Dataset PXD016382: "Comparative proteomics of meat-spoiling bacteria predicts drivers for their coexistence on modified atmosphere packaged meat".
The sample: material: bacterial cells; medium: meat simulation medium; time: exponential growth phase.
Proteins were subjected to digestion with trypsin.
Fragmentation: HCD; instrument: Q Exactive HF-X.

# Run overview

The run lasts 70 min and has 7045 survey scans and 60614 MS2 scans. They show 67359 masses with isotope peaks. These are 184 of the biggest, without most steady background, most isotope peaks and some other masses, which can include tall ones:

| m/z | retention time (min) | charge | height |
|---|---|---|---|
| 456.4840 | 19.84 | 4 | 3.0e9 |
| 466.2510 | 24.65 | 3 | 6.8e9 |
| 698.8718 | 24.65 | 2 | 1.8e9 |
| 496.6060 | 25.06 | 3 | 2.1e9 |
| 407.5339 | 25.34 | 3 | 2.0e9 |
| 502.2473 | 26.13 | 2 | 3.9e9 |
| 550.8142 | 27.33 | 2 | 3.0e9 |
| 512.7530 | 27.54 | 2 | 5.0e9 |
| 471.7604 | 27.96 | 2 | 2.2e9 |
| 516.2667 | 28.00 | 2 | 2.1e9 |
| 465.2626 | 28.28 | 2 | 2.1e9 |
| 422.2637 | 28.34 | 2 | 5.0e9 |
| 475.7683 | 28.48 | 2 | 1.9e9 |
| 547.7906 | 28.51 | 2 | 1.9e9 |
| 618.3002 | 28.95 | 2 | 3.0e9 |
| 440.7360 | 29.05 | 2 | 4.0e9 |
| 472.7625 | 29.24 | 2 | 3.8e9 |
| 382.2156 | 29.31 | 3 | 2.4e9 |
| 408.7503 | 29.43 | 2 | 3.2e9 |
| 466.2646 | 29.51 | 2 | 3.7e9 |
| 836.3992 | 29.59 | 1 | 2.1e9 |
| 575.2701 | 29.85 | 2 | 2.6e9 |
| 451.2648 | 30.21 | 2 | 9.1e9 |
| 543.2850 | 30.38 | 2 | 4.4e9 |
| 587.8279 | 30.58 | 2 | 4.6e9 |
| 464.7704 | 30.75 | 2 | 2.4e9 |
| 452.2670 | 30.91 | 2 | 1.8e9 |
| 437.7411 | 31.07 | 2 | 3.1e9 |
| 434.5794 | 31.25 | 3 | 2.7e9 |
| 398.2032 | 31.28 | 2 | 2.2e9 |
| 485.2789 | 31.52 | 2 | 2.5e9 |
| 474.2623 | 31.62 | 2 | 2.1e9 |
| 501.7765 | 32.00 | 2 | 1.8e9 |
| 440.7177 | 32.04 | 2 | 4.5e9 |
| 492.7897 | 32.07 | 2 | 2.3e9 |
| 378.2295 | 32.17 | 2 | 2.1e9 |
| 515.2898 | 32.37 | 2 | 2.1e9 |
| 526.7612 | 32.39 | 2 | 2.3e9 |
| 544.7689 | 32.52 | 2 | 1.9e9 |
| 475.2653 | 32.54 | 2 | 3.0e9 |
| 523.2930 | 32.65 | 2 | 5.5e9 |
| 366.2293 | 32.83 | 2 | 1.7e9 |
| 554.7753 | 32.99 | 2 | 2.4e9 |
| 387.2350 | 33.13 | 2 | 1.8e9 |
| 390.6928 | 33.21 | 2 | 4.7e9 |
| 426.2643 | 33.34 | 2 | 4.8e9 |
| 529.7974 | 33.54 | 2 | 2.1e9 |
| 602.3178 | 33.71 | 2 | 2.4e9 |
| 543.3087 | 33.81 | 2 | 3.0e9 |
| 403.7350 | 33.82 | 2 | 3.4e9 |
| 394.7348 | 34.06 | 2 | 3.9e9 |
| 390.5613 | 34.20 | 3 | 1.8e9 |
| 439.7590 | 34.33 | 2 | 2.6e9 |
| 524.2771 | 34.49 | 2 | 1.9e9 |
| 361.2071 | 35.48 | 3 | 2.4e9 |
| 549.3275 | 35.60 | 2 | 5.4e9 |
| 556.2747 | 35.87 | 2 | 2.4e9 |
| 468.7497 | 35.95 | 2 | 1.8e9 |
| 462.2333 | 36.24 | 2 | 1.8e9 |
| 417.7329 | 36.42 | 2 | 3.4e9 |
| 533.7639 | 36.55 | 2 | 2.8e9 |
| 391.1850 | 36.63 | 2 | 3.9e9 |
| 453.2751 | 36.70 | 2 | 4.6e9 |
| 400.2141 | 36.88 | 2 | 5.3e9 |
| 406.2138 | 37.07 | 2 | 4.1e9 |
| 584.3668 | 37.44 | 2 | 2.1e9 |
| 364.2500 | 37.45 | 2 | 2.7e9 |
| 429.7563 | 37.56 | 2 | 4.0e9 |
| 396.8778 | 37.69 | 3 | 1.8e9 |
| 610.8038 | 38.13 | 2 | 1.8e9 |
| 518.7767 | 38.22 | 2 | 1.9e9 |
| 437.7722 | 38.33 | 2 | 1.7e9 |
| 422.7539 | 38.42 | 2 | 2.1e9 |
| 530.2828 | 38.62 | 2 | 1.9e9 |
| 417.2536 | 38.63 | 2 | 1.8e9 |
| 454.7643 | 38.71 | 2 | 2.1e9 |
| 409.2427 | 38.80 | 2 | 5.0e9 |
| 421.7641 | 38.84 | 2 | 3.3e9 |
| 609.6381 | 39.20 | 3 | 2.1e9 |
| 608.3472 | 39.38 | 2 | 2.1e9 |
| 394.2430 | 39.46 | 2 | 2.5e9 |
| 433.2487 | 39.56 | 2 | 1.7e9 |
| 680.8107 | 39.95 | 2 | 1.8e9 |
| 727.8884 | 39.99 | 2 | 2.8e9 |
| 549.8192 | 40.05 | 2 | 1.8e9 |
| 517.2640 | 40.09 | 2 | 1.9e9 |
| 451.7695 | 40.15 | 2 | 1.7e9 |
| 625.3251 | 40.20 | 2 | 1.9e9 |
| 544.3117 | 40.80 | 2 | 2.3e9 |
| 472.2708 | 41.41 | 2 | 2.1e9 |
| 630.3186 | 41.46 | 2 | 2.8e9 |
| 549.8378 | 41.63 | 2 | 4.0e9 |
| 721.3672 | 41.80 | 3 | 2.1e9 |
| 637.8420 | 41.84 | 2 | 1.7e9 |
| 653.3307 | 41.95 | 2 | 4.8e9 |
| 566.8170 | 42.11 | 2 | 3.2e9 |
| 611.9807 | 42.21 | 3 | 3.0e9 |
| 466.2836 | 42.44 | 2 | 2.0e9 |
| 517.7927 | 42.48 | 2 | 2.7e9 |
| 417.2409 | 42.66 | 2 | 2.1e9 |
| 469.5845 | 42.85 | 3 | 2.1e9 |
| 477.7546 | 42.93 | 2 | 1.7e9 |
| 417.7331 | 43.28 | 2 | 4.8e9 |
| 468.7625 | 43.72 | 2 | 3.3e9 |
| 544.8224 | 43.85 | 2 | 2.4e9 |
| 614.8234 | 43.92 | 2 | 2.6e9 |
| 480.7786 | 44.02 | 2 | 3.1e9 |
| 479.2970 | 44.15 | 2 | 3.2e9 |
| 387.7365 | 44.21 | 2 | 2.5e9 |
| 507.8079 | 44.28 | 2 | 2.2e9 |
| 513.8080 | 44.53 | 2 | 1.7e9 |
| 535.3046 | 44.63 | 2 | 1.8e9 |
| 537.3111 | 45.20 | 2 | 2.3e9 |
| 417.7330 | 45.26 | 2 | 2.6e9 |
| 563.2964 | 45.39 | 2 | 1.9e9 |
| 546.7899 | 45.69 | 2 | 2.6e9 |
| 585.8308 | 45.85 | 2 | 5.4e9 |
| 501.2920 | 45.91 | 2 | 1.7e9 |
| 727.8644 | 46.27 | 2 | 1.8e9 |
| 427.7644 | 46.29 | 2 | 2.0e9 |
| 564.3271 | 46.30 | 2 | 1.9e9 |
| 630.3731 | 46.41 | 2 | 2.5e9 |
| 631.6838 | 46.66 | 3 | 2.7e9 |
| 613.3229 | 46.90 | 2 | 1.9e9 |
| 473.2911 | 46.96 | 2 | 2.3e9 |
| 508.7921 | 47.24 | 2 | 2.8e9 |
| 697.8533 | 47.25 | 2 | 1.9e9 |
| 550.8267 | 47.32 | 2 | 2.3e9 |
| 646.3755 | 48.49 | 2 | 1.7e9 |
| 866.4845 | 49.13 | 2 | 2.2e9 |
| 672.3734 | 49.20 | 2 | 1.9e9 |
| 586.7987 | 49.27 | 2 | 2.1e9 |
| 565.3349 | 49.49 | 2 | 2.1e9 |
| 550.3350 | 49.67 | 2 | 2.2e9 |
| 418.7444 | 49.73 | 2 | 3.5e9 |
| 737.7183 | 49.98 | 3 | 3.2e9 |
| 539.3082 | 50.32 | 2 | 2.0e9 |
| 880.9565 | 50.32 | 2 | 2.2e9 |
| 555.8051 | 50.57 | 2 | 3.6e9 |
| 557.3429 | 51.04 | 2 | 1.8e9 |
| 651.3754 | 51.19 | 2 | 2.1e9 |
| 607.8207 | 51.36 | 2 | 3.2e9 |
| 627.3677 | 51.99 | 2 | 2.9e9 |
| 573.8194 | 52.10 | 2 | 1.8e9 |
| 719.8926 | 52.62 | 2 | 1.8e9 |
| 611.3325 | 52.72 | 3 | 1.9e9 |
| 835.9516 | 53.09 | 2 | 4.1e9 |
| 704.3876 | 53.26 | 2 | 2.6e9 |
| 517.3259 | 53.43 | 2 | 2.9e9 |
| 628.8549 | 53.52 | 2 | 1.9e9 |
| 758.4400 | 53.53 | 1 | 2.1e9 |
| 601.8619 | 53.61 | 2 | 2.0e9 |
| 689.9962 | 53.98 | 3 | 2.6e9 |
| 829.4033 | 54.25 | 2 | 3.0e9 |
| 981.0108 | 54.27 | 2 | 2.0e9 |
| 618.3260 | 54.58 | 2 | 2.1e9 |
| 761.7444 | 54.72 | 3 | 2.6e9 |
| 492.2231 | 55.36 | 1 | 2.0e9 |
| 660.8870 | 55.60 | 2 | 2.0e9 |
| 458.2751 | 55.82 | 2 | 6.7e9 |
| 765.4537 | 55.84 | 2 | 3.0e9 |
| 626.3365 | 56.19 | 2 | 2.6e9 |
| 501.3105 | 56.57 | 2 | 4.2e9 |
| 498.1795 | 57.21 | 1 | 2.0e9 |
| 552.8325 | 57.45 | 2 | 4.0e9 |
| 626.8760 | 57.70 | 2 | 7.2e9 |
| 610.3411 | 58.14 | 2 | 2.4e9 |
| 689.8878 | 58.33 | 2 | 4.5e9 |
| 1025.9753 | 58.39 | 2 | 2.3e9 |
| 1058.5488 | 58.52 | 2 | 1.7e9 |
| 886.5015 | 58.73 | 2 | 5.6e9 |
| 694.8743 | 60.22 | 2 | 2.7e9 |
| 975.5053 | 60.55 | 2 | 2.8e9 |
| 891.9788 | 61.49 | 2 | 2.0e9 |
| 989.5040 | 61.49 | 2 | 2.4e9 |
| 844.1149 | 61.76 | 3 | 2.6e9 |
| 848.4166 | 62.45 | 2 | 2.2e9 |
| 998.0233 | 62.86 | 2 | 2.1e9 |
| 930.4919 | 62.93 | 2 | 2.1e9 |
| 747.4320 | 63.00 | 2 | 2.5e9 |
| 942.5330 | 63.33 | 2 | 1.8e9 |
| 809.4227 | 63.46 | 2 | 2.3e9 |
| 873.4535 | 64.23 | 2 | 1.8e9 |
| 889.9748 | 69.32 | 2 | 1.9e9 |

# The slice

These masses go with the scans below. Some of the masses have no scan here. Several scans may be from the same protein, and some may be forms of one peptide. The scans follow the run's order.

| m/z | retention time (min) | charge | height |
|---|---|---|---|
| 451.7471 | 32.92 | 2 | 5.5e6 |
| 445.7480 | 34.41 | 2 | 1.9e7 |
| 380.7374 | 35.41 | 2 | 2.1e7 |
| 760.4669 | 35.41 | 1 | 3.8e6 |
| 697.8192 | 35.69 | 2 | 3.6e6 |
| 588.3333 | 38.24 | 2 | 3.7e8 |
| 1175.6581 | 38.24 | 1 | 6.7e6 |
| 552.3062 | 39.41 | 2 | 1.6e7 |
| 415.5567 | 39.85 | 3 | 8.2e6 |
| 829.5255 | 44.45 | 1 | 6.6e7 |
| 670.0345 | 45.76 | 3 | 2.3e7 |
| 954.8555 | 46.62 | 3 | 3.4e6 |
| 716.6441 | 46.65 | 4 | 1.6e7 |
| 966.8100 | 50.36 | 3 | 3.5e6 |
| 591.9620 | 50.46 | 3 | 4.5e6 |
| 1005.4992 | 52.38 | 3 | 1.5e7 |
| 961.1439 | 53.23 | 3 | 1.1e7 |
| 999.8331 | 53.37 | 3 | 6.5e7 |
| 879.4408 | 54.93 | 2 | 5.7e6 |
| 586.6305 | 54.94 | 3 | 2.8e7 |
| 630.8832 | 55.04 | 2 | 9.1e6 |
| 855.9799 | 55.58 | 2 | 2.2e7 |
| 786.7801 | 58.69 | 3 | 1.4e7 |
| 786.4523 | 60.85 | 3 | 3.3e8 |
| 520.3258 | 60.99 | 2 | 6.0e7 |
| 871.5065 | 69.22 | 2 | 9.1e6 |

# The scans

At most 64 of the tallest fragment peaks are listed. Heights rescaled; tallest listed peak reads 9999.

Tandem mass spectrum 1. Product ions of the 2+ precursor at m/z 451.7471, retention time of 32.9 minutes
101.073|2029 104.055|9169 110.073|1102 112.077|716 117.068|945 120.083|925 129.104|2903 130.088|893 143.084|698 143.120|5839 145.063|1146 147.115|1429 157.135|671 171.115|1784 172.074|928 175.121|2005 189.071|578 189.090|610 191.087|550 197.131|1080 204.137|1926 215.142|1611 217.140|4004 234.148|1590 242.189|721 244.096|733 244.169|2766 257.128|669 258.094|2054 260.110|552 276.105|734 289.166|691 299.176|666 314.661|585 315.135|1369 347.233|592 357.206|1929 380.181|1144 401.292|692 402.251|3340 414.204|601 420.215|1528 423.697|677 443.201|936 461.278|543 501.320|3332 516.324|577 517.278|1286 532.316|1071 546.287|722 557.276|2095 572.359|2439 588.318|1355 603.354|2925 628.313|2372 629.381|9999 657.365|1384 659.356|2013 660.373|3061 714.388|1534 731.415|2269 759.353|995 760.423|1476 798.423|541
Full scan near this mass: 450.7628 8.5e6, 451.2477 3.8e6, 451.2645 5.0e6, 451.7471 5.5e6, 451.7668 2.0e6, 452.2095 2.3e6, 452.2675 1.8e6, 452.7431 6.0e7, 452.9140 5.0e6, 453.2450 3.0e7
Leading candidate: NGAGSDLIR (90%)
From: tRNA-dihydrouridine synthase (C122C_1260, A0ABM9V045)
Labelled peaks:
- b2, 172.074
- y1, 175.121
- y7-H2O^2, 357.206
- y3, 401.292
- y4, 516.324
- y5, 603.354
- y6, 660.373
- y7-NH3, 714.388
- y7, 731.415
Further peaks fit a co-eluting peptide: GLQAANISK, 2+, precursor 451.26. Ions: y1 147.115, b2 171.115, y2 234.148, b3 299.176, y3 347.233, y4 461.278, y5 532.316

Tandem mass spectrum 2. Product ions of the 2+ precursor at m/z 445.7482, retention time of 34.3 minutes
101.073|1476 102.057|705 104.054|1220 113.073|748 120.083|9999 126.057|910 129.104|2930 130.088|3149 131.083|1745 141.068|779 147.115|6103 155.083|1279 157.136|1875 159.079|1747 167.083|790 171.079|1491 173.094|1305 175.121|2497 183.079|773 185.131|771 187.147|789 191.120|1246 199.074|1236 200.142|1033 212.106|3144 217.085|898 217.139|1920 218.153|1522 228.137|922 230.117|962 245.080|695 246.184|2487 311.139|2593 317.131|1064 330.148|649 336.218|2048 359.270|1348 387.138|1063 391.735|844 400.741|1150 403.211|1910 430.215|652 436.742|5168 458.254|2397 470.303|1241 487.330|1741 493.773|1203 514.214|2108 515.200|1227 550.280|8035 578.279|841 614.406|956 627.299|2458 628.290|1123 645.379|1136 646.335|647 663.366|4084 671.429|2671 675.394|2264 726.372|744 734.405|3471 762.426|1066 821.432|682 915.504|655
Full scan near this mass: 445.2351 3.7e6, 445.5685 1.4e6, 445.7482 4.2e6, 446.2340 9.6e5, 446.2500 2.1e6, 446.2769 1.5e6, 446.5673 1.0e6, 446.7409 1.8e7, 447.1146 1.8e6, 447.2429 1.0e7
Leading candidate: QSGMQLVK (99%)
From: tRNA-dihydrouridine synthase (C122C_1260, A0ABM9V045)
Labelled peaks:
- a1, 101.073
- immonium M, 104.054
- y1-H2O, 129.104
- y1-NH3, 130.088
- y1, 147.115
- b2-NH3, 199.074
- y2, 246.184
- internal GMQ, 317.131
- y3, 359.270
- b4-NH3, 387.138
- internal GMQL, 430.215
- parent-H2O^2, 436.742
- y4-NH3, 470.303
- y4, 487.330
- b5-H2O, 514.214
- b5-NH3, 515.200
- b6-H2O, 627.299
- b6-NH3, 628.290
- y6, 675.394
- b7-H2O, 726.372
- y7, 762.426

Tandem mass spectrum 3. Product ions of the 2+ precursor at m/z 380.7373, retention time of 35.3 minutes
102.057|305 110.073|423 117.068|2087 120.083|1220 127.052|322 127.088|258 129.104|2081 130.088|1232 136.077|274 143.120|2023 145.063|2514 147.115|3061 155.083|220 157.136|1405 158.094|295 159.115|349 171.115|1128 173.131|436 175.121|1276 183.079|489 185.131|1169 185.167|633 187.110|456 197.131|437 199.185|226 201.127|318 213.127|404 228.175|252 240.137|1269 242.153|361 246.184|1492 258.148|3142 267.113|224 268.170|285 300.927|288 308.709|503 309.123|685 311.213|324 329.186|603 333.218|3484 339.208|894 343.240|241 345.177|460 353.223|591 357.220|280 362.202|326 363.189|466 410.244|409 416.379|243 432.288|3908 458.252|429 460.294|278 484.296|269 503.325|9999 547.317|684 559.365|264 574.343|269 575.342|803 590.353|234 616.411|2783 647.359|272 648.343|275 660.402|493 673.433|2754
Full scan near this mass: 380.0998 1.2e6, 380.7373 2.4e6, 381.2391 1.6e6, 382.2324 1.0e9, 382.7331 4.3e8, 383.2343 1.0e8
Leading candidate: SGLAVSVK (99%)
From: tRNA-dihydrouridine synthase (C122C_1260, A0ABM9V045)
Labelled peaks:
- a2, 117.068
- b2-H2O, 127.052
- y1-H2O, 129.104
- y1-NH3, 130.088
- internal GL-CO, 143.120
- b2, 145.063
- y1, 147.115
- internal LA-CO, 157.136
- internal VS-CO, 159.115
- internal GL, 171.115
- internal LA, 185.131
- internal VS, 187.110
- y2-H2O, 228.175
- b3-H2O, 240.137
- internal GLA, 242.153
- y2, 246.184
- b3, 258.148
- y6^2, 308.709
- b4, 329.186
- y3, 333.218
- internal AVSV, 357.220
- b5-H2O, 410.244
- y4, 432.288
- y5, 503.325
- y6, 616.411
- y7, 673.433

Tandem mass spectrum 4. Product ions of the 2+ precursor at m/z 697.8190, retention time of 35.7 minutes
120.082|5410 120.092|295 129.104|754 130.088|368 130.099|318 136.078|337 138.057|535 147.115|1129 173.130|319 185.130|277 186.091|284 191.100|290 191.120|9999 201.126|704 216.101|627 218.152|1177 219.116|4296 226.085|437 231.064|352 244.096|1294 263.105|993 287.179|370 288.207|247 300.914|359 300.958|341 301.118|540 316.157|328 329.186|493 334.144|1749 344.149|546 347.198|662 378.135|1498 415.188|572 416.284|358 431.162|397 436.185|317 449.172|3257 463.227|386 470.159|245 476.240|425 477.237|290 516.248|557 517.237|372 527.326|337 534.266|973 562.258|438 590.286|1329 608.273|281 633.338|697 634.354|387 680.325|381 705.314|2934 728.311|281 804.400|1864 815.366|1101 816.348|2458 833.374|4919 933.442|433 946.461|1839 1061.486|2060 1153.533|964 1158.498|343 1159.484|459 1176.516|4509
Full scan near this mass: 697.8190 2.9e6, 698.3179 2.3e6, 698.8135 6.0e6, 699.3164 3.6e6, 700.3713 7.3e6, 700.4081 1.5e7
Leading candidate: AFDDIQN[+0.9840]NEEAK (95%)
From: UPF0342 protein C122C_1249 (C122C_1249, A0A9Q3T082)
Labelled peaks:
- immonium F, 120.082
- y1-H2O, 129.104
- y1-NH3, 130.088
- y1, 147.115
- a2, 191.120
- y2-NH3, 201.126
- internal QN[+0.9840]-CO, 216.101
- y2, 218.152
- b2, 219.116
- internal DD, 231.064
- internal QN[+0.9840], 244.096
- internal FD, 263.105
- y3-H2O, 329.186
- b3, 334.144
- internal DDI, 344.149
- y3, 347.198
- internal FDD, 378.135
- b4-H2O, 431.162
- b4, 449.172
- y4, 476.240
- a5, 534.266
- b5, 562.258
- y5, 590.286
- y6, 705.314
- y7-H2O, 815.366
- y7-NH3, 816.348
- y7, 833.374
- y8, 946.461
- y9, 1061.486
- y10-H2O, 1158.498
- y10-NH3, 1159.484
- y10, 1176.516

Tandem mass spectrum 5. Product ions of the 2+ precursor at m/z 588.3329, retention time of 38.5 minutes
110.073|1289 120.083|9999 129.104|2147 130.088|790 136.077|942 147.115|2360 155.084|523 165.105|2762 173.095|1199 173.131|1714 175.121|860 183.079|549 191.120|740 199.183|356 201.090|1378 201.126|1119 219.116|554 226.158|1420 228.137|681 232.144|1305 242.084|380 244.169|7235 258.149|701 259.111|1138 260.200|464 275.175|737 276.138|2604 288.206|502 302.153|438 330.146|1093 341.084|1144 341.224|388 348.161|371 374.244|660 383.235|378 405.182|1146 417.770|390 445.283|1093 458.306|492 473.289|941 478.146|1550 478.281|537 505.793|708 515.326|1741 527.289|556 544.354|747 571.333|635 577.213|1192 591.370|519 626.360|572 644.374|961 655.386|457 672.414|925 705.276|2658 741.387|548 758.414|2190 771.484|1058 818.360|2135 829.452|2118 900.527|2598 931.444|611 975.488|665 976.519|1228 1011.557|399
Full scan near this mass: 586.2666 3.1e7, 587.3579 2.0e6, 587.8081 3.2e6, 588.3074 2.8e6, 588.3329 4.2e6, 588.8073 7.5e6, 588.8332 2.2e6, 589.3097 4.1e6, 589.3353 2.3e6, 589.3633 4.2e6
Leading candidate: FQEVQVAVQK (99%)
From: UPF0342 protein C122C_1249 (C122C_1249, A0A9Q3T082)
Labelled peaks:
- immonium F, 120.083
- y1-H2O, 129.104
- y1-NH3, 130.088
- y1, 147.115
- y2-NH3, 258.149
- b2-NH3, 259.111
- y2, 275.175
- b2, 276.138
- y3, 374.244
- b3, 405.182
- y4, 445.283
- y9-H2O^2, 505.793
- y5, 544.354
- y6-NH3, 655.386
- y6, 672.414
- y7, 771.484
- y8, 900.527
- y9-NH3, 1011.557
Further peaks fit a co-eluting peptide: EAFANEGPTLK, 2+, precursor 588.80. Ions: b2 201.090, y2 260.200, b3 348.161, y4 458.306, y5 515.326, y6 644.374, y7 758.414, y8 829.452, y9 976.519

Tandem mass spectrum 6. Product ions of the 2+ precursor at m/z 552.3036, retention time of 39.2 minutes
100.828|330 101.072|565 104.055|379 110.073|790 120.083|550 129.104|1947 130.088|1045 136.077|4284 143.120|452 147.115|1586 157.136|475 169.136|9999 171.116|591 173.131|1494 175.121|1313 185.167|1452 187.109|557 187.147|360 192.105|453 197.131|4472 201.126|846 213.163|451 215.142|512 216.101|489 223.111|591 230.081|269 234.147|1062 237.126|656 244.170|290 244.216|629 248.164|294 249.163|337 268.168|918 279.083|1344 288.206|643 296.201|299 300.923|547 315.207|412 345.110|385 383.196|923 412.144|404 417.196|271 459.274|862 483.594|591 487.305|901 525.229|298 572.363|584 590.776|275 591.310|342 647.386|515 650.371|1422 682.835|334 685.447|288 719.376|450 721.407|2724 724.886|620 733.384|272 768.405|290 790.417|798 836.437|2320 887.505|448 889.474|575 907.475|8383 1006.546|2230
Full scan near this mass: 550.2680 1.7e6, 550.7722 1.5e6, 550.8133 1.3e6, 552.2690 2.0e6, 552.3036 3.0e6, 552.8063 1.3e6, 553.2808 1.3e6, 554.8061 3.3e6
Leading candidate: PVADAYAQLR (99%)
From: UPF0342 protein C122C_1249 (C122C_1249, A0A9Q3T082)
Labelled peaks:
- immonium Q, 101.072
- immonium Y, 136.077
- internal VA-CO, 143.120
- a2, 169.136
- internal VA, 171.116
- y1, 175.121
- b2, 197.131
- b3, 268.168
- y2, 288.206
- b4, 383.196
- y4, 487.305
- y5, 650.371
- y6, 721.407
- y7, 836.437
- y8, 907.475
- y9, 1006.546

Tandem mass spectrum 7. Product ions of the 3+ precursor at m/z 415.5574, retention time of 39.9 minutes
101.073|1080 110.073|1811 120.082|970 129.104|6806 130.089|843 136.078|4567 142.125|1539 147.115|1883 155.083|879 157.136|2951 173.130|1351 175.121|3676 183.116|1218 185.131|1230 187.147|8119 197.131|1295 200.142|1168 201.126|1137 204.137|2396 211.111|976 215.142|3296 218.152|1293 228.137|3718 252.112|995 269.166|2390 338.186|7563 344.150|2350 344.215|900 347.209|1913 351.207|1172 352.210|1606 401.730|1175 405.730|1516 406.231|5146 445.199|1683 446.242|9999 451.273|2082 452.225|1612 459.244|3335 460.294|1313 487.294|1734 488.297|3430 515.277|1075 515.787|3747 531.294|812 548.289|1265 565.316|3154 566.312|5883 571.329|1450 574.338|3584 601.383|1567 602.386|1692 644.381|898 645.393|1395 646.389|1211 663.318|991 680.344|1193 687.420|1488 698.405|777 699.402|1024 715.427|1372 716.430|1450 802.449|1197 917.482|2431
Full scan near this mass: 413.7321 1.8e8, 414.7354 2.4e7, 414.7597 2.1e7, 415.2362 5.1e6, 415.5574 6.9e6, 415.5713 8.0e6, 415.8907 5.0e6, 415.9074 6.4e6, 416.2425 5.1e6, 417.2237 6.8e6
Leading candidate: SLHNLDNLYR (99%)
From: Iron-sulfur cluster assembly scaffold protein for SUF system, SufE2 (C122C_1621, A0ABP2BD30)
Labelled peaks:
- immonium H, 110.073
- immonium Y, 136.078
- a2, 173.130
- y1, 175.121
- b2-H2O, 183.116
- b2, 201.126
- b3, 338.186
- y3, 451.273
- b5-NH3, 548.289
- b5, 565.316
- b6-NH3, 663.318
- b6, 680.344
Further peaks fit a co-eluting peptide: ITLDDIKPSSR, 3+, precursor 415.57. Ions: b2 215.142, y4 446.242, y5 574.338, y6 687.420, y7 802.449, y8 917.482

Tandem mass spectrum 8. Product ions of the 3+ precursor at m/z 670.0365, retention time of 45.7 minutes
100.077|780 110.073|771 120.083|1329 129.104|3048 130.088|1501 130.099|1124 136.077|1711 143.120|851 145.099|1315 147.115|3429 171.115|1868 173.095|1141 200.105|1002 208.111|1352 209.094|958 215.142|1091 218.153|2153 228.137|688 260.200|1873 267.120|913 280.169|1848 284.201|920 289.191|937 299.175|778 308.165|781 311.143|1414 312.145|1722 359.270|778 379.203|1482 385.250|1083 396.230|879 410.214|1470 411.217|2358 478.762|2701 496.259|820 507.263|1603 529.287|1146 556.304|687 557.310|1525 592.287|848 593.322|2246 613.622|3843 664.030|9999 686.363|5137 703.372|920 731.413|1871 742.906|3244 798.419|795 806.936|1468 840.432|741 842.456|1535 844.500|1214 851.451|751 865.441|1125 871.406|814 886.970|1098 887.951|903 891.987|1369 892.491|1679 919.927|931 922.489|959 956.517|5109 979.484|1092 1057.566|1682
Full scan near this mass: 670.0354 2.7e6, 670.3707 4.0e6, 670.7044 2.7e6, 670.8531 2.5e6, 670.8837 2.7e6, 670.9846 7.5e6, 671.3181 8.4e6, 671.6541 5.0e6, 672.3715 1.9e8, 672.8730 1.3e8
Leading candidate: QPVAQIWGSRPEEIAGAAK (99%)
From: tRNA-dihydrouridine synthase (C122C_1260, A0ABM9V045)
Labelled peaks:
- y1-H2O, 129.104
- y1-NH3, 130.088
- y3^2, 145.099
- y1, 147.115
- internal AQ, 200.105
- b2-H2O, 208.111
- b2-NH3, 209.094
- y2, 218.153
- y3, 289.191
- internal VAQ, 299.175
- b3-NH3, 308.165
- b4-NH3, 379.203
- b4, 396.230
- b5-NH3, 507.263
- y12^2, 593.322
- parent-H2O^3, 664.030
- y13^2, 686.363
- y14^2, 742.906
- y15-NH3^2, 798.419
- y15^2, 806.936
- y16^2, 842.456
- b16-H2O^2, 851.451
- b17-H2O^2, 886.970
- y17^2, 891.987
- y17^2 iso1, 892.491
- b18-H2O^2, 922.489
Further peaks fit a co-eluting peptide: VAITPLDQDQLK, 2+, precursor 670.88. Ions: b2 171.115, y2 260.200, b3 284.201, b4 385.250, y8 956.517, y9 1057.566

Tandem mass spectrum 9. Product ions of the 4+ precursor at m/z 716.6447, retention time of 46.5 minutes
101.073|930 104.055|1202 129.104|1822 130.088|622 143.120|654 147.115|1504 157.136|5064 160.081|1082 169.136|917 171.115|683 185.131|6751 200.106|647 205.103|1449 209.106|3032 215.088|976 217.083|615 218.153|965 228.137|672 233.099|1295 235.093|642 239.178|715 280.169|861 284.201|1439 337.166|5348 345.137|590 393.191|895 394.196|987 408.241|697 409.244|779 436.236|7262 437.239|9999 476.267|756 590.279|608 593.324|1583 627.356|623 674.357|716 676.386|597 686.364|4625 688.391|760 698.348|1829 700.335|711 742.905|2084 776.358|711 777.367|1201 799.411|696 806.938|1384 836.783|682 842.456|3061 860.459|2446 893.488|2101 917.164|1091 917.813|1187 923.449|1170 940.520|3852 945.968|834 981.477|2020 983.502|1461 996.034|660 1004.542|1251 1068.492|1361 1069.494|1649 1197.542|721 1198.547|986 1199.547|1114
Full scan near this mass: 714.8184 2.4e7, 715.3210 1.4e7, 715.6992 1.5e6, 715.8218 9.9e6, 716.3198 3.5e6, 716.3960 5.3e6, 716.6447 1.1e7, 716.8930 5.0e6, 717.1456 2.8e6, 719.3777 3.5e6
Leading candidate: LAVAENEKQPVAQIWGSRPEEIAGAAK isolated at M+1 (55%) / LAVAEDEKQPVAQIWGSRPEEIAGAAK (30%)
The fragments do not clearly separate these candidates.
From: tRNA-dihydrouridine synthase (C122C_1260, A0ABM9V045), if the peptide is right
Labelled peaks under the best match:
- immonium Q, 101.073
- y1-H2O, 129.104
- y1-NH3, 130.088
- y1, 147.115
- a2, 157.136
- b2, 185.131
- internal AGA, 200.106
- y2, 218.153
- b3, 284.201
- y12^2, 593.324
- y18^3, 627.356
- y13^2, 686.364
- y14^2, 742.905
- y15^2, 806.938
- y23^3, 836.783
- y16^2, 842.456
- y24^3, 860.459
- y25^3, 893.488
- y26^3, 917.164
- y18^2, 940.520
- y19-NH3^2, 996.034
- y19^2, 1004.542

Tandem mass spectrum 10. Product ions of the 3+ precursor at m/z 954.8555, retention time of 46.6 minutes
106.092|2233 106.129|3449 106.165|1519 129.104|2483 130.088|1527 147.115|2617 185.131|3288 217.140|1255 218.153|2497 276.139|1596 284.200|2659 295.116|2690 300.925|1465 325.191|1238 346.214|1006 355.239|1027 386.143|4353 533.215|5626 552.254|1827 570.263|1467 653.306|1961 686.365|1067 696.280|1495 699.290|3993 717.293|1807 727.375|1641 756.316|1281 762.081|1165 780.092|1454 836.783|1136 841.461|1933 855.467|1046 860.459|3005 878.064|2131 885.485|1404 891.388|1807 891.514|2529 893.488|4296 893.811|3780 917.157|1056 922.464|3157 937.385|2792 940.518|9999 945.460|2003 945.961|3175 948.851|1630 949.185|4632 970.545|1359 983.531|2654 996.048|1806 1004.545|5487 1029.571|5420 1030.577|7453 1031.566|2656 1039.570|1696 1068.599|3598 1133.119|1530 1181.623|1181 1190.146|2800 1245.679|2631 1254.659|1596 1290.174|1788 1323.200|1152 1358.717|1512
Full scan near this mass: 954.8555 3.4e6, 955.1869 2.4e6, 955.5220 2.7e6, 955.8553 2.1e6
Compared with scan 8, the neutral mass is about 854.46 Da heavier. Recurring here: that scan's y1, y2 and y13^2.
Leading candidate: LAVAENEKQPVAQIWGSRPEEIAGAAK (99%)
From: tRNA-dihydrouridine synthase (C122C_1260, A0ABM9V045)
Labelled peaks:
- y1-H2O, 129.104
- y1-NH3, 130.088
- y1, 147.115
- b2, 185.131
- y2, 218.153
- b3, 284.200
- internal QPV, 325.191
- y4, 346.214
- b4, 355.239
- y13^2, 686.365
- b7, 727.375
- b8, 855.467
- y24^3, 860.459
- y9, 885.485
- y26^3, 917.157
- y18^2, 940.518
- parent-H2O^3, 948.851
- parent-NH3^3, 949.185
- b9, 983.531
- y19-NH3^2, 996.048
- y19^2, 1004.545
- b19-NH3^2, 1029.571
- y20^2, 1068.599
- y21^2, 1133.119
- y22-NH3^2, 1181.623
- y22^2, 1190.146
- y23^2, 1254.659
- y24^2, 1290.174
- b25^2, 1323.200
- b26^2, 1358.717

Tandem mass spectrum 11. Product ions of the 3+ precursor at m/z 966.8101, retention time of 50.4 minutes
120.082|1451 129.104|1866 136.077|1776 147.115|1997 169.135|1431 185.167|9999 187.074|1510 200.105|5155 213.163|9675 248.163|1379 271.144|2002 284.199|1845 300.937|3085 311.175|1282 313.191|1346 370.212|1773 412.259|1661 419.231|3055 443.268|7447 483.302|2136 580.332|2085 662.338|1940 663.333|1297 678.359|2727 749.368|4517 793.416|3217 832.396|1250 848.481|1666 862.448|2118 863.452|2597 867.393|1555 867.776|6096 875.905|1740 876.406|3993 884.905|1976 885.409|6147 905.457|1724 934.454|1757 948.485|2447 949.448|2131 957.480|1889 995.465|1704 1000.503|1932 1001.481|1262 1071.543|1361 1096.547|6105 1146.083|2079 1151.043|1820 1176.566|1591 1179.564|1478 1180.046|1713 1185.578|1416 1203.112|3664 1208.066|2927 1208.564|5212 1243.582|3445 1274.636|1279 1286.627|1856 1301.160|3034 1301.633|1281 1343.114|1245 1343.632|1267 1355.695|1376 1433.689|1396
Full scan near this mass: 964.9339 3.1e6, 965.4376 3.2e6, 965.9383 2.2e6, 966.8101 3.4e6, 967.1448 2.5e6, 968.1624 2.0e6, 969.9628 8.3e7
Leading candidate: VIAQAGGPDVYYTEFTNASSM[+15.9949]VHPQAK isolated at M+1 (99%)
From: tRNA-dihydrouridine synthase (C122C_1260, A0ABM9V045)
Labelled peaks:
- immonium F, 120.082
- y1-H2O, 129.104
- immonium Y, 136.077
- y1, 147.115
- a2, 185.167
- b2, 213.163
- internal AQA, 271.144
- b3, 284.199
- internal IAQ, 313.191
- b4, 412.259
- y4, 443.268
- b5, 483.302
- y5, 580.332
- y15^2, 832.396
- y17^2, 995.465
- y9, 1000.503
- b11, 1071.543
- y20^2, 1151.043
- y21^2, 1179.564
- y11, 1185.578
- y22^2, 1208.066
- y22^2 iso1, 1208.564
- y23^2, 1243.582
- y12, 1286.627
- y25^2, 1343.114
- y13, 1433.689

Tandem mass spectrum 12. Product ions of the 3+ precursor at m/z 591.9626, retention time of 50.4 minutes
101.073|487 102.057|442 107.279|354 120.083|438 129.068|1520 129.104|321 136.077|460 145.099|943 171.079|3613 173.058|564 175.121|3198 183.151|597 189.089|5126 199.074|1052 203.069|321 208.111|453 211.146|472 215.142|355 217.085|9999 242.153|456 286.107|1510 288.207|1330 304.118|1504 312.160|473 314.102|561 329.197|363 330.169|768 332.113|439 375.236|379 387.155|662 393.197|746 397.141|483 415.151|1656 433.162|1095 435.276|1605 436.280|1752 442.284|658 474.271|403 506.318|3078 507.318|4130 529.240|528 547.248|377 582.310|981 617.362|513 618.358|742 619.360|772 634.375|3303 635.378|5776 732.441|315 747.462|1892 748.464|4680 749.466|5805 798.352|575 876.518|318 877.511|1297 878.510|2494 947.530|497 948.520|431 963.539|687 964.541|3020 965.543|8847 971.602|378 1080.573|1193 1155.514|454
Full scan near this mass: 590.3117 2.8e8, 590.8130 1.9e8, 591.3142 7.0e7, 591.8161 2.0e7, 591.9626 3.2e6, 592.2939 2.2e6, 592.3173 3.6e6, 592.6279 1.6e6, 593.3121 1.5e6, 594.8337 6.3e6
Leading candidate: APAHEEYIDEILAM[+15.9949]R (90%)
From: tRNA-dihydrouridine synthase (C122C_1260, A0ABM9V045)
Labelled peaks:
- immonium E, 102.057
- immonium Y, 136.077
- y1, 175.121
- y3-CH4SO, 329.197
- y3, 393.197
- y4-CH4SO, 442.284
- b7, 798.352
- b10, 1155.514

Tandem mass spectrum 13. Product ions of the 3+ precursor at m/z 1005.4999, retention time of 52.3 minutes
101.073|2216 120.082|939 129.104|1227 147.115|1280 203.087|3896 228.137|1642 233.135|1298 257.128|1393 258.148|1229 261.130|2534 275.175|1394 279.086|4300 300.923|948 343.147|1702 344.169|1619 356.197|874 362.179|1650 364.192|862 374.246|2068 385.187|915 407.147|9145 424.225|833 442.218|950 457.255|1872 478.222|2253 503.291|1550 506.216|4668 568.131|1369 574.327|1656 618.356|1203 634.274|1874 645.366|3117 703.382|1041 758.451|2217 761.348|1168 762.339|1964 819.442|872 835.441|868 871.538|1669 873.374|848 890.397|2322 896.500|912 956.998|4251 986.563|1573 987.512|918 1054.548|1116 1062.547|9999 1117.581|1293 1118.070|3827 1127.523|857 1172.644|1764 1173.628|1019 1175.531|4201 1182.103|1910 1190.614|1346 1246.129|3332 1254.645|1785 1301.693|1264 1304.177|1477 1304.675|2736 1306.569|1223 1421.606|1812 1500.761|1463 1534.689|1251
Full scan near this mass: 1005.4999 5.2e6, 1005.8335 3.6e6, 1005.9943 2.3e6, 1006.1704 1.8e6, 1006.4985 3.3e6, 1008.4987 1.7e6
Leading candidate: M[+15.9949]MQVQQQPNPEQEKEWDIIAAEVQK isolated at M+1 (50%) / MM[+15.9949]QVQQQPNPEQEKEWDIIAAEVQK isolated at M+1 (45%)
Too few site-determining ions to place the modification firmly.
From: UPF0342 protein C122C_1249 (C122C_1249, A0A9Q3T082)
Labelled peaks under the best match:
- immonium Q, 101.073
- y1-H2O, 129.104
- y1, 147.115
- internal QV, 228.137
- internal QQ, 257.128
- y2-NH3, 258.148
- y2, 275.175
- b2, 279.086
- b3-CH4SO, 343.147
- internal QVQ, 356.197
- y3, 374.246
- internal QQQ, 385.187
- b3, 407.147
- b4-CH4SO, 442.218
- a4, 478.222
- y4, 503.291
- b4, 506.216
- y5, 574.327
- b5, 634.274
- y6, 645.366
- y7, 758.451
- b6, 762.339
- y14-NH3^2, 835.441
- y8, 871.538
- b7-NH3, 873.374
- b7, 890.397
- y16^2, 956.998
- y9, 986.563
- y18^2, 1062.547
- y19-H2O^2, 1117.581
- y19-NH3^2, 1118.070
- y10, 1172.644
- y20-NH3^2, 1182.103
- y20^2, 1190.614
- y21-NH3^2, 1246.129
- y21^2, 1254.645
- y11, 1301.693
- y22^2, 1304.177
- y22^2 iso1, 1304.675

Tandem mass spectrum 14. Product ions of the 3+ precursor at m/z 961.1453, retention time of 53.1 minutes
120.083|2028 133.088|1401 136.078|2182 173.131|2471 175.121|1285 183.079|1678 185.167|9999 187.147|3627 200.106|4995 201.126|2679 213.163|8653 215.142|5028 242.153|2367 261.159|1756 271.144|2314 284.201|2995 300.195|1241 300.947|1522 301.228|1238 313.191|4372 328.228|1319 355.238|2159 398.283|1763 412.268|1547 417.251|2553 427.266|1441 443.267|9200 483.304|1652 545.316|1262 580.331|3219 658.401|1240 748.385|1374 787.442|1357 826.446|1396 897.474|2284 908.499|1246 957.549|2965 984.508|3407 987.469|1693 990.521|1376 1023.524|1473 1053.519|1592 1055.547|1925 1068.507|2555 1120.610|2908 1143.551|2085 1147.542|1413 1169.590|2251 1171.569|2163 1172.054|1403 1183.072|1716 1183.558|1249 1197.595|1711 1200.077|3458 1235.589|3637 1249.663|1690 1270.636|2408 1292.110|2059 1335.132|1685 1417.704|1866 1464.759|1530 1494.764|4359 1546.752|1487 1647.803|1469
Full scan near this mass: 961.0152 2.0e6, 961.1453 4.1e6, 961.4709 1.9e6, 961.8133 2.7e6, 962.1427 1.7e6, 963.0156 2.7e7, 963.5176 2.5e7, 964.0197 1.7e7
Leading candidate: VIAQAGGPDVYYTEFTNASSMVHPQAK (99%)
From: tRNA-dihydrouridine synthase (C122C_1260, A0ABM9V045)
Labelled peaks:
- immonium F, 120.083
- immonium Y, 136.078
- a2, 185.167
- internal AQ, 200.106
- y2-NH3, 201.126
- b2, 213.163
- internal AQA, 271.144
- b3, 284.201
- internal IAQ, 313.191
- y4, 443.267
- b5, 483.304
- y5, 580.331
- y8, 897.474
- b10, 908.499
- y9, 984.508
- y17^2, 987.469
- y10, 1055.547
- y11, 1169.590
- y22^2, 1200.077
- y23^2, 1235.589
- y12, 1270.636
- y25^2, 1335.132
- y13, 1417.704
- y14, 1546.752
- y15, 1647.803
Further peaks fit a co-eluting peptide: TLLENTEYGLEIQGVNK, 2+, precursor 961.01. Ions: b2 215.142, y2 261.159, b3 328.228, y4 417.251, y5 545.316, y6 658.401, y7 787.442, y9 957.549, y10 1120.610, y11 1249.663, y13 1464.759

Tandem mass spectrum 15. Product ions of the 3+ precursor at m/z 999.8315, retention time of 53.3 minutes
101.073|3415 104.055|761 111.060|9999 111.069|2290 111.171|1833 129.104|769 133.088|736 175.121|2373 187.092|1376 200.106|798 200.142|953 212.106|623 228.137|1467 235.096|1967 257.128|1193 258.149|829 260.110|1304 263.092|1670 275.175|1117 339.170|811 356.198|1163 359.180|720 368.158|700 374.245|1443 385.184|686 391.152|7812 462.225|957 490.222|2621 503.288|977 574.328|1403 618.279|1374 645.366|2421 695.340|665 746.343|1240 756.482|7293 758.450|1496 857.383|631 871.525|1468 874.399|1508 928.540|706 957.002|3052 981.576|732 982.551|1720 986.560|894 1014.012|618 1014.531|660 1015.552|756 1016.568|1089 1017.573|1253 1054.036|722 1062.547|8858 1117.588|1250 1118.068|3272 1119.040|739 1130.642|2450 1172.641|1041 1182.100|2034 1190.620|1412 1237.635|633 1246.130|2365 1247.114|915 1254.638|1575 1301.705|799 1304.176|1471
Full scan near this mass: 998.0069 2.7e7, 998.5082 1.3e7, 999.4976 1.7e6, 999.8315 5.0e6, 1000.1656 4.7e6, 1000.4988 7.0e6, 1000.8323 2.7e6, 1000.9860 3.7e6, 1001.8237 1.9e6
Leading candidate: MMQVQQQPNPEQEKEWDIIAAEVQK (99%)
From: UPF0342 protein C122C_1249 (C122C_1249, A0A9Q3T082)
Labelled peaks:
- immonium Q, 101.073
- immonium M, 104.055
- y1-H2O, 129.104
- internal QV-CO, 200.142
- internal PN, 212.106
- internal QV, 228.137
- a2, 235.096
- internal QQ, 257.128
- y2-NH3, 258.149
- internal MQ, 260.110
- b2, 263.092
- y2, 275.175
- internal QVQ, 356.198
- internal MQV, 359.180
- y3, 374.245
- b3, 391.152
- a4, 462.225
- b4, 490.222
- y4, 503.288
- y5, 574.328
- b5, 618.279
- y6, 645.366
- b6, 746.343
- y7, 758.450
- b7-NH3, 857.383
- y8, 871.525
- b7, 874.399
- y16^2, 957.002
- y9, 986.560
- y17^2, 1014.012
- y18-NH3^2, 1054.036
- y18^2, 1062.547
- y19-NH3^2, 1118.068
- y10, 1172.641
- y20-NH3^2, 1182.100
- y20^2, 1190.620
- y21-NH3^2, 1246.130
- y21^2, 1254.638
- y11, 1301.705
- y22^2, 1304.176

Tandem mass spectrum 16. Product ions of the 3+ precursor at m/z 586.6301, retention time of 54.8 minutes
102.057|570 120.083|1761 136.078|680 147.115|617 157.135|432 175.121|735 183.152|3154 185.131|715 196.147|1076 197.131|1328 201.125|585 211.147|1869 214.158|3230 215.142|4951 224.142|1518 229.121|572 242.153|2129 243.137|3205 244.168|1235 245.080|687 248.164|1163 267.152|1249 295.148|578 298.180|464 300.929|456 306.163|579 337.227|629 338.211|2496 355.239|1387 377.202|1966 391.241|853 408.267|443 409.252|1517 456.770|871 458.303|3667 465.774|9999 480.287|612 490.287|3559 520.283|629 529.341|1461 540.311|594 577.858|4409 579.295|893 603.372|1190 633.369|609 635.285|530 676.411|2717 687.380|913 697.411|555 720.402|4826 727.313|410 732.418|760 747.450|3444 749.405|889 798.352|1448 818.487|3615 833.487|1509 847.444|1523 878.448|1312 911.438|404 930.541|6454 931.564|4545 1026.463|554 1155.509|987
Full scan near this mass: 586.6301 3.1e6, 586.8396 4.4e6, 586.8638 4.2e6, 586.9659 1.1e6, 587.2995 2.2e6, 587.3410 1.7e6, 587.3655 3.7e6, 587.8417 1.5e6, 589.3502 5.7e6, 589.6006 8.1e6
Relative to scan 12, this peptide measures about 16.00 Da lighter. Shared peaks include scan 12's b7, b10 and y1. Moved by the same mass: scan 12's y3 to 377.202.
Leading candidate: APAHEEYIDEILAMR (90%)
From: tRNA-dihydrouridine synthase (C122C_1260, A0ABM9V045)
Labelled peaks:
- immonium E, 102.057
- immonium Y, 136.078
- y1, 175.121
- y2, 306.163
- y3, 377.202
- y4, 490.287
- y5, 603.372
- b6, 635.285
- y6, 732.418
- b7, 798.352
- y7, 847.444
- b8, 911.438
- b9, 1026.463
- b10, 1155.509
Further peaks fit a co-eluting peptide: IEPLSIEFPK, 2+, precursor 586.84. Ions: y1 147.115, b2 243.137, y2 244.168, y3 391.241, y4 520.283, b5 540.311, y5 633.369, y6 720.402, y7 833.487, y8 930.541

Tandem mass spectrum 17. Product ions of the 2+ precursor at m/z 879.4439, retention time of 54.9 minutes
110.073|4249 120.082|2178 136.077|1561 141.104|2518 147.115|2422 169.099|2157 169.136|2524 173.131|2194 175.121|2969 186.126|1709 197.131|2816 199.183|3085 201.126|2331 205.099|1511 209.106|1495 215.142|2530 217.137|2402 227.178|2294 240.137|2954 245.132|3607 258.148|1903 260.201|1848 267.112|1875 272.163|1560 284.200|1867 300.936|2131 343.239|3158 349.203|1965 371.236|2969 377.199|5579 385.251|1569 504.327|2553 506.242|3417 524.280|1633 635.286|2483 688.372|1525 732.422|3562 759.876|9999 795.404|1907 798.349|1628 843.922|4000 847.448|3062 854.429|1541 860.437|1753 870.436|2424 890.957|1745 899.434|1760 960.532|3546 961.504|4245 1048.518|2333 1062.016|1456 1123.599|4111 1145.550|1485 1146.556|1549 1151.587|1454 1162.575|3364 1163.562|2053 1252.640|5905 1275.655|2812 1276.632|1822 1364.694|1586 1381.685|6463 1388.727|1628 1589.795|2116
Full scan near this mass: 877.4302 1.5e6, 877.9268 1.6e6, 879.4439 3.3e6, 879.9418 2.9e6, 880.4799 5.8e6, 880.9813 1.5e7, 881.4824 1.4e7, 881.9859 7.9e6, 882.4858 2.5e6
The same neutral mass as scan 16, at another charge and at about the same time. The peaks in common include that scan's b6, b7, y1, y6 and y7.
Leading candidate: APAHEEYIDEILAMR (99%)
From: tRNA-dihydrouridine synthase (C122C_1260, A0ABM9V045)
Labelled peaks:
- immonium H, 110.073
- immonium Y, 136.077
- a2, 141.104
- b2, 169.099
- y1, 175.121
- internal IL-CO, 199.183
- internal AH, 209.106
- internal IL, 227.178
- b3, 240.137
- internal HE, 267.112
- a4, 349.203
- b4, 377.199
- b5, 506.242
- b6, 635.286
- y6, 732.422
- y12^2, 759.876
- b7, 798.349
- y14^2, 843.922
- y7, 847.448
- parent-H2O^2, 870.436
- y8, 960.532
- y9, 1123.599
- y10, 1252.640
- b12, 1381.685
- y13, 1589.795
Further peaks fit a co-eluting peptide: VTGIILNSTGLNQDWK, 2+, precursor 879.99. Ions: y1 147.115, b2 201.126, b3 258.148, b4 371.236, y7 860.437, y9 1048.518, y11 1275.655, y12 1388.727

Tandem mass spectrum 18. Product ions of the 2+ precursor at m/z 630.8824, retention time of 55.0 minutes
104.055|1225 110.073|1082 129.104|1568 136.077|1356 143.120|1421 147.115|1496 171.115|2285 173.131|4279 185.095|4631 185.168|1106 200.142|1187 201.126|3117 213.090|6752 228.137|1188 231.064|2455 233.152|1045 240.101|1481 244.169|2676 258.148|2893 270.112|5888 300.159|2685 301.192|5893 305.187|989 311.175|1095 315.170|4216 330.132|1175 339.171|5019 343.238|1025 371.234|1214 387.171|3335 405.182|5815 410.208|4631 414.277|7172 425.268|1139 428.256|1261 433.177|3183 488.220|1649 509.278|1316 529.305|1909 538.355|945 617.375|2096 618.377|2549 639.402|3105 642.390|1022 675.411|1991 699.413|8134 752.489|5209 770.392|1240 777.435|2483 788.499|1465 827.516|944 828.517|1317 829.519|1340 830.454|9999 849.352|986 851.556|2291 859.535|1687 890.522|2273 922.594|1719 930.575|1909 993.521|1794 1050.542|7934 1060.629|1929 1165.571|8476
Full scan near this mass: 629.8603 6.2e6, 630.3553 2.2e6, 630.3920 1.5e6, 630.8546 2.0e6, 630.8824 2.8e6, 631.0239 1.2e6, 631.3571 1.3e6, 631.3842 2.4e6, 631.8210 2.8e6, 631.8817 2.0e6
Leading candidate: [-17.0265]-QQVAVLTIHLR (99%)
From: tRNA-dihydrouridine synthase (C122C_1260, A0ABM9V045)
Labelled peaks:
- immonium H, 110.073
- b2, 240.101
- a3, 311.175
- b3, 339.171
- b4, 410.208
- y3, 425.268
- b5, 509.278
- y4, 538.355
- y5, 639.402
- y6, 752.489
- y7, 851.556
- y8, 922.594
Further peaks fit a co-eluting peptide: TVGIIGFGAIGQK, 2+, precursor 630.88. Ions: y1 147.115, b2 201.126, b3 258.148, b4 371.234, y8 777.435, y9 890.522, y11 1060.629

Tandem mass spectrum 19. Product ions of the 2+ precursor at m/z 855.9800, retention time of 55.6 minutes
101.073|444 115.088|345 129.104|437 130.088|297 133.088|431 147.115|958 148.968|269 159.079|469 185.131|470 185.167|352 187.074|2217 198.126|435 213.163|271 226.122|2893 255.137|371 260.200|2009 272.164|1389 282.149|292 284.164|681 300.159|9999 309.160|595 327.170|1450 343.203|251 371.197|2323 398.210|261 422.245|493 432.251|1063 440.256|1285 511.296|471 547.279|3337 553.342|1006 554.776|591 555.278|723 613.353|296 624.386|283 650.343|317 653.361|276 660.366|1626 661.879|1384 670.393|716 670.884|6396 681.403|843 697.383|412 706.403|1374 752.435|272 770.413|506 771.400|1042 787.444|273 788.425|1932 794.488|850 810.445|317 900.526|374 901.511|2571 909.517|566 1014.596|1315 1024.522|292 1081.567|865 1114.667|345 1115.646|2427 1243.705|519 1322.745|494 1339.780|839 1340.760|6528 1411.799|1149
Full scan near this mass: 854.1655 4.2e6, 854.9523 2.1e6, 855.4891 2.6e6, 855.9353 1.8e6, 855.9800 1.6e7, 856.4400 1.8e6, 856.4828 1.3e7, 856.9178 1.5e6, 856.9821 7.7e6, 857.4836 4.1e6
Leading candidate: DAIAPQTLIQIN[+0.9840]GDIK (99%)
From: tRNA-dihydrouridine synthase (C122C_1260, A0ABM9V045)
Labelled peaks:
- immonium Q, 101.073
- y1-H2O, 129.104
- y1-NH3, 130.088
- y1, 147.115
- a2, 159.079
- internal AI, 185.131
- b2, 187.074
- internal PQ-CO, 198.126
- internal PQ, 226.122
- y2, 260.200
- a3, 272.164
- b3-H2O, 282.149
- b3, 300.159
- internal PQT-H2O, 309.160
- internal PQT, 327.170
- a4, 343.203
- b4, 371.197
- internal APQT, 398.210
- y4, 432.251
- internal PQTL, 440.256
- y5, 547.279
- internal PQTLI, 553.342
- y11-H2O^2, 613.353
- y6, 660.366
- y12-H2O^2, 661.879
- y12^2, 670.884
- internal PQTLIQ, 681.403
- y13^2, 706.403
- y7-H2O, 770.413
- y7-NH3, 771.400
- y7, 788.425
- b8, 810.445
- y8, 901.511
- y9, 1014.596
- y10, 1115.646
- y11, 1243.705
- y12-H2O, 1322.745
- y12, 1340.760
- y13, 1411.799

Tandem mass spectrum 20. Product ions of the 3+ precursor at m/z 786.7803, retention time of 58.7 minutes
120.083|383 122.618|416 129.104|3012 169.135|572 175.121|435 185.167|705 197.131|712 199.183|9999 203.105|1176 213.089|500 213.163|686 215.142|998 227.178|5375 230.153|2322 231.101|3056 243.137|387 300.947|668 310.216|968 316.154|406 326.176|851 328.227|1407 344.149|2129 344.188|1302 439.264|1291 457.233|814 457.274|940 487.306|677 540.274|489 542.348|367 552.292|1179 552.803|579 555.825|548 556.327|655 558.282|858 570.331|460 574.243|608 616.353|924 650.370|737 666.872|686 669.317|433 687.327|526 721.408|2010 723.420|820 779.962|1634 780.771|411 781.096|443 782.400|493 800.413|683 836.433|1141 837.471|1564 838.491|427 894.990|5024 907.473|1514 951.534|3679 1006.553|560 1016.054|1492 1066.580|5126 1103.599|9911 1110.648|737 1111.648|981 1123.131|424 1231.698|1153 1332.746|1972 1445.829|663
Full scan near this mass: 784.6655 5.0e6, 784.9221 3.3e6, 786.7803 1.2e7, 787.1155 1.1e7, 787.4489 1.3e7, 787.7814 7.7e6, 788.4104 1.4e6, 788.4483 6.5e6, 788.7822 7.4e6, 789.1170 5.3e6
Relative to scan 6, the neutral mass is about 1254.73 Da heavier. The peaks in common include that scan's y1, y4, y5, y6, y7, y8 and y9.
Leading candidate: LLTELN[+0.9840]DIITKPVADAYAQLR (99%)
From: UPF0342 protein C122C_1249 (C122C_1249, A0A9Q3T082)
Labelled peaks:
- internal PV-CO, 169.135
- y1, 175.121
- internal PV, 197.131
- a2, 199.183
- internal TE-CO, 203.105
- internal TE-H2O, 213.089
- internal LT, 215.142
- b2, 227.178
- internal TK, 230.153
- internal TE, 231.101
- internal EL, 243.137
- b3-H2O, 310.216
- internal LTE-H2O, 326.176
- b3, 328.227
- internal LN[+0.9840]D, 344.149
- internal LTE, 344.188
- b4-H2O, 439.264
- internal LN[+0.9840]DI, 457.233
- b4, 457.274
- y4, 487.306
- y11^2, 616.353
- y5, 650.370
- y12^2, 666.872
- y6, 721.408
- y13^2, 723.420
- y14^2, 779.962
- parent-H2O^3, 780.771
- parent-NH3^3, 781.096
- b7-H2O, 782.400
- b7, 800.413
- y7, 836.433
- y15^2, 837.471
- y16^2, 894.990
- y8, 907.473
- y17^2, 951.534
- y9, 1006.553
- y18^2, 1016.054
- y19^2, 1066.580
- y10, 1103.599
- y20^2, 1123.131
- y11, 1231.698
- y12, 1332.746
- y13, 1445.829

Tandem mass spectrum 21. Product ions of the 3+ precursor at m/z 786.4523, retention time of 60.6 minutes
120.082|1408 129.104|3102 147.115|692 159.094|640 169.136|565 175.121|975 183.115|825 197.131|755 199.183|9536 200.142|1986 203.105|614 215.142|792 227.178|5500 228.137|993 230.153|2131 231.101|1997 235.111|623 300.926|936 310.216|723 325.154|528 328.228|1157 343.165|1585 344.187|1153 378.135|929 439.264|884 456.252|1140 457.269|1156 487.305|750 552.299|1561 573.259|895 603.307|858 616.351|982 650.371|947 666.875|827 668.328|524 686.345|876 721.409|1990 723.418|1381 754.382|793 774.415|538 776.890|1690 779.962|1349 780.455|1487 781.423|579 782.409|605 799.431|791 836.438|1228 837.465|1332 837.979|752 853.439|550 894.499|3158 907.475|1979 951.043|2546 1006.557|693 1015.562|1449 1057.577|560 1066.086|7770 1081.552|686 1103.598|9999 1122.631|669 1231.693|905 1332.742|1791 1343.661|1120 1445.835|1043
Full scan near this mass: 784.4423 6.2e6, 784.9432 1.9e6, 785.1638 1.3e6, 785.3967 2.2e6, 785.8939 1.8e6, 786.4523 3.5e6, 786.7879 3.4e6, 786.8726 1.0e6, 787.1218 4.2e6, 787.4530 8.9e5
Against scan 20, this peptide measures about 0.98 Da lighter. Shared peaks include scan 20's y10, y11, y11^2, y12, y12^2, y13, y13^2 and y14^2. Moved by the same mass, divided by the ion's charge: scan 20's b7 to 799.431, y16^2 to 894.499, y17^2 to 951.043, y18^2 to 1015.562, y19^2 to 1066.086.
Leading candidate: LLTELNDIITKPVADAYAQLR (99%)
From: UPF0342 protein C122C_1249 (C122C_1249, A0A9Q3T082)
Labelled peaks:
- internal PV-CO, 169.136
- y1, 175.121
- internal PV, 197.131
- a2, 199.183
- internal LN-CO, 200.142
- internal TE-CO, 203.105
- internal LT, 215.142
- b2, 227.178
- internal LN, 228.137
- internal TK, 230.153
- internal TE, 231.101
- internal AY, 235.111
- b3-H2O, 310.216
- b3, 328.228
- internal LND, 343.165
- internal LTE, 344.187
- b4-H2O, 439.264
- internal LNDI, 456.252
- b4, 457.269
- y4, 487.305
- y10^2, 552.299
- y11^2, 616.351
- y5, 650.371
- y12^2, 666.875
- y6, 721.409
- y13^2, 723.418
- y14^2, 779.962
- b7-H2O, 781.423
- b7-NH3, 782.409
- b7, 799.431
- y7, 836.438
- y16^2, 894.499
- y8, 907.475
- y17^2, 951.043
- y18-H2O^2, 1006.557
- y18^2, 1015.562
- y19-NH3^2, 1057.577
- y19^2, 1066.086
- y10, 1103.598
- y20^2, 1122.631
- y11, 1231.693
- y12, 1332.742
- y13, 1445.835

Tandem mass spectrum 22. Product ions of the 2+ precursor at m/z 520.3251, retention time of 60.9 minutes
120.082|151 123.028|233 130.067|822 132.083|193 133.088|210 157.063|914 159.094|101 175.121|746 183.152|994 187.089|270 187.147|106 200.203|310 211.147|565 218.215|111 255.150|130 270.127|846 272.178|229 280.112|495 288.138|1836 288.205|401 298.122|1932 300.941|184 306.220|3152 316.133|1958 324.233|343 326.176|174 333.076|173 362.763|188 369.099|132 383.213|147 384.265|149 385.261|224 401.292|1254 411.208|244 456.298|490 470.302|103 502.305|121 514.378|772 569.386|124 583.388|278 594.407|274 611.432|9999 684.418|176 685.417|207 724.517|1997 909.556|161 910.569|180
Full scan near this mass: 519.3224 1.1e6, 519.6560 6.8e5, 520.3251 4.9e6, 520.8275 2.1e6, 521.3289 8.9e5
Leading candidate: EWLPIILR (99%)
From: tRNA-dihydrouridine synthase (C122C_1260, A0ABM9V045)
Labelled peaks:
- immonium W, 159.094
- y1, 175.121
- internal LP-CO, 183.152
- internal LP, 211.147
- a2, 288.138
- y2, 288.205
- b2-H2O, 298.122
- y5^2, 306.220
- b2, 316.133
- internal LPI, 324.233
- y6^2, 362.763
- y3-NH3, 384.265
- y3, 401.292
- b3-H2O, 411.208
- y4, 514.378
- y5-NH3, 594.407
- y5, 611.432
- y6, 724.517

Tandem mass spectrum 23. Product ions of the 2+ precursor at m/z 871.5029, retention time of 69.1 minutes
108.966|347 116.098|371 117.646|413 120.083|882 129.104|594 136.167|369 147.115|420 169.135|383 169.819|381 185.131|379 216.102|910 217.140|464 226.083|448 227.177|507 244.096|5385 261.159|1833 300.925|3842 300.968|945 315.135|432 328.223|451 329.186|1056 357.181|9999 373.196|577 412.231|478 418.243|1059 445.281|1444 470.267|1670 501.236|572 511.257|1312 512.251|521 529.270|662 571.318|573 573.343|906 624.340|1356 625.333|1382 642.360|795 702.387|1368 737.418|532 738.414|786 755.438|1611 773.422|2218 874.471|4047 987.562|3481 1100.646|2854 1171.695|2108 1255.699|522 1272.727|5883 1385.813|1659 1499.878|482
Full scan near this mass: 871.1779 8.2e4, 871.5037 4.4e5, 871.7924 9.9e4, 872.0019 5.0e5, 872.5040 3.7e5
Leading candidate: NELITALLTAEQALNK (99%)
From: UPF0342 protein C122C_1249 (C122C_1249, A0A9Q3T082)
Labelled peaks:
- y1-H2O, 129.104
- y1, 147.115
- internal AL, 185.131
- a2, 216.102
- b2-H2O, 226.083
- internal LI, 227.177
- b2, 244.096
- y2, 261.159
- a3, 329.186
- b3, 357.181
- y4, 445.281
- b4, 470.267
- b5, 571.318
- y5, 573.343
- b6-H2O, 624.340
- b6-NH3, 625.333
- b6, 642.360
- y6, 702.387
- b7-H2O, 737.418
- b7-NH3, 738.414
- b7, 755.438
- y7, 773.422
- y8, 874.471
- y9, 987.562
- y10, 1100.646
- y11, 1171.695
- y12-NH3, 1255.699
- y12, 1272.727
- y13, 1385.813

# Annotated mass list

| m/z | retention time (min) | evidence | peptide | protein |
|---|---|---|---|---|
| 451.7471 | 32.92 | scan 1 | NGAGSDLIR | tRNA-dihydrouridine synthase (A0ABM9V045) |
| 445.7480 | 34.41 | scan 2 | QSGMQLVK | tRNA-dihydrouridine synthase (A0ABM9V045) |
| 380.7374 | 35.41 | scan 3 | SGLAVSVK | tRNA-dihydrouridine synthase (A0ABM9V045) |
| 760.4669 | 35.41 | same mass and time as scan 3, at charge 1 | SGLAVSVK | tRNA-dihydrouridine synthase (A0ABM9V045) |
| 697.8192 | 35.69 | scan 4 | AFDDIQN[+0.9840]NEEAK | UPF0342 protein C122C_1249 (A0A9Q3T082) |
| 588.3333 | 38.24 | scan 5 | FQEVQVAVQK | UPF0342 protein C122C_1249 (A0A9Q3T082) |
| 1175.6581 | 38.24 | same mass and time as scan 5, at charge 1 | FQEVQVAVQK | UPF0342 protein C122C_1249 (A0A9Q3T082) |
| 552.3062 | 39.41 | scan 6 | PVADAYAQLR | UPF0342 protein C122C_1249 (A0A9Q3T082) |
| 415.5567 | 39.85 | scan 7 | SLHNLDNLYR | Iron-sulfur cluster assembly scaffold protein for SUF system, SufE2 (A0ABP2BD30) |
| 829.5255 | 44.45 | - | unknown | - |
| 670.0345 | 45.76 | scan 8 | QPVAQIWGSRPEEIAGAAK | tRNA-dihydrouridine synthase (A0ABM9V045) |
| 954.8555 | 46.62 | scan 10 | LAVAENEKQPVAQIWGSRPEEIAGAAK | tRNA-dihydrouridine synthase (A0ABM9V045) |
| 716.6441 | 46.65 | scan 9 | LAVAENEKQPVAQIWGSRPEEIAGAAK isolated at M+1 (uncertain) | tRNA-dihydrouridine synthase (A0ABM9V045), if the peptide is right |
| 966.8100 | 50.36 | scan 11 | VIAQAGGPDVYYTEFTNASSM[+15.9949]VHPQAK isolated at M+1 | tRNA-dihydrouridine synthase (A0ABM9V045) |
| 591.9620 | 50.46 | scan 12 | APAHEEYIDEILAM[+15.9949]R | tRNA-dihydrouridine synthase (A0ABM9V045) |
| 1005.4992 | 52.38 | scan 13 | M[+15.9949]MQVQQQPNPEQEKEWDIIAAEVQK isolated at M+1 (site uncertain) | UPF0342 protein C122C_1249 (A0A9Q3T082) |
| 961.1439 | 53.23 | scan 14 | VIAQAGGPDVYYTEFTNASSMVHPQAK | tRNA-dihydrouridine synthase (A0ABM9V045) |
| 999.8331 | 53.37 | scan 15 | MMQVQQQPNPEQEKEWDIIAAEVQK | UPF0342 protein C122C_1249 (A0A9Q3T082) |
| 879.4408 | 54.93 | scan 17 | APAHEEYIDEILAMR | tRNA-dihydrouridine synthase (A0ABM9V045) |
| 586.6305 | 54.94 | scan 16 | APAHEEYIDEILAMR | tRNA-dihydrouridine synthase (A0ABM9V045) |
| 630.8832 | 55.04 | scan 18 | [-17.0265]-QQVAVLTIHLR | tRNA-dihydrouridine synthase (A0ABM9V045) |
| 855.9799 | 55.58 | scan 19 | DAIAPQTLIQIN[+0.9840]GDIK | tRNA-dihydrouridine synthase (A0ABM9V045) |
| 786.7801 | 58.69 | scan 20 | LLTELN[+0.9840]DIITKPVADAYAQLR | UPF0342 protein C122C_1249 (A0A9Q3T082) |
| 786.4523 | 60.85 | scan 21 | LLTELNDIITKPVADAYAQLR | UPF0342 protein C122C_1249 (A0A9Q3T082) |
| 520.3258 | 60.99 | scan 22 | EWLPIILR | tRNA-dihydrouridine synthase (A0ABM9V045) |
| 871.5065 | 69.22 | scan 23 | NELITALLTAEQALNK | UPF0342 protein C122C_1249 (A0A9Q3T082) |

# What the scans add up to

- Scans 1, 2, 3, 8, 10, 11, 12, 14, 16, 17, 18, 19 and 22: 10 peptides of tRNA-dihydrouridine synthase (C122C_1260, A0ABM9V045). These scans cover residues 47-73, 80-106, 130-138, 153-160, 173-191, 199-229 and 232-239 of its 375 residues. Scan 9 may belong here too.
- Scans 4, 5, 6, 13, 15, 20, 21 and 23: 6 peptides of UPF0342 protein C122C_1249 (C122C_1249, A0A9Q3T082). These scans cover residues 28-39 and 45-116 of its 117 residues.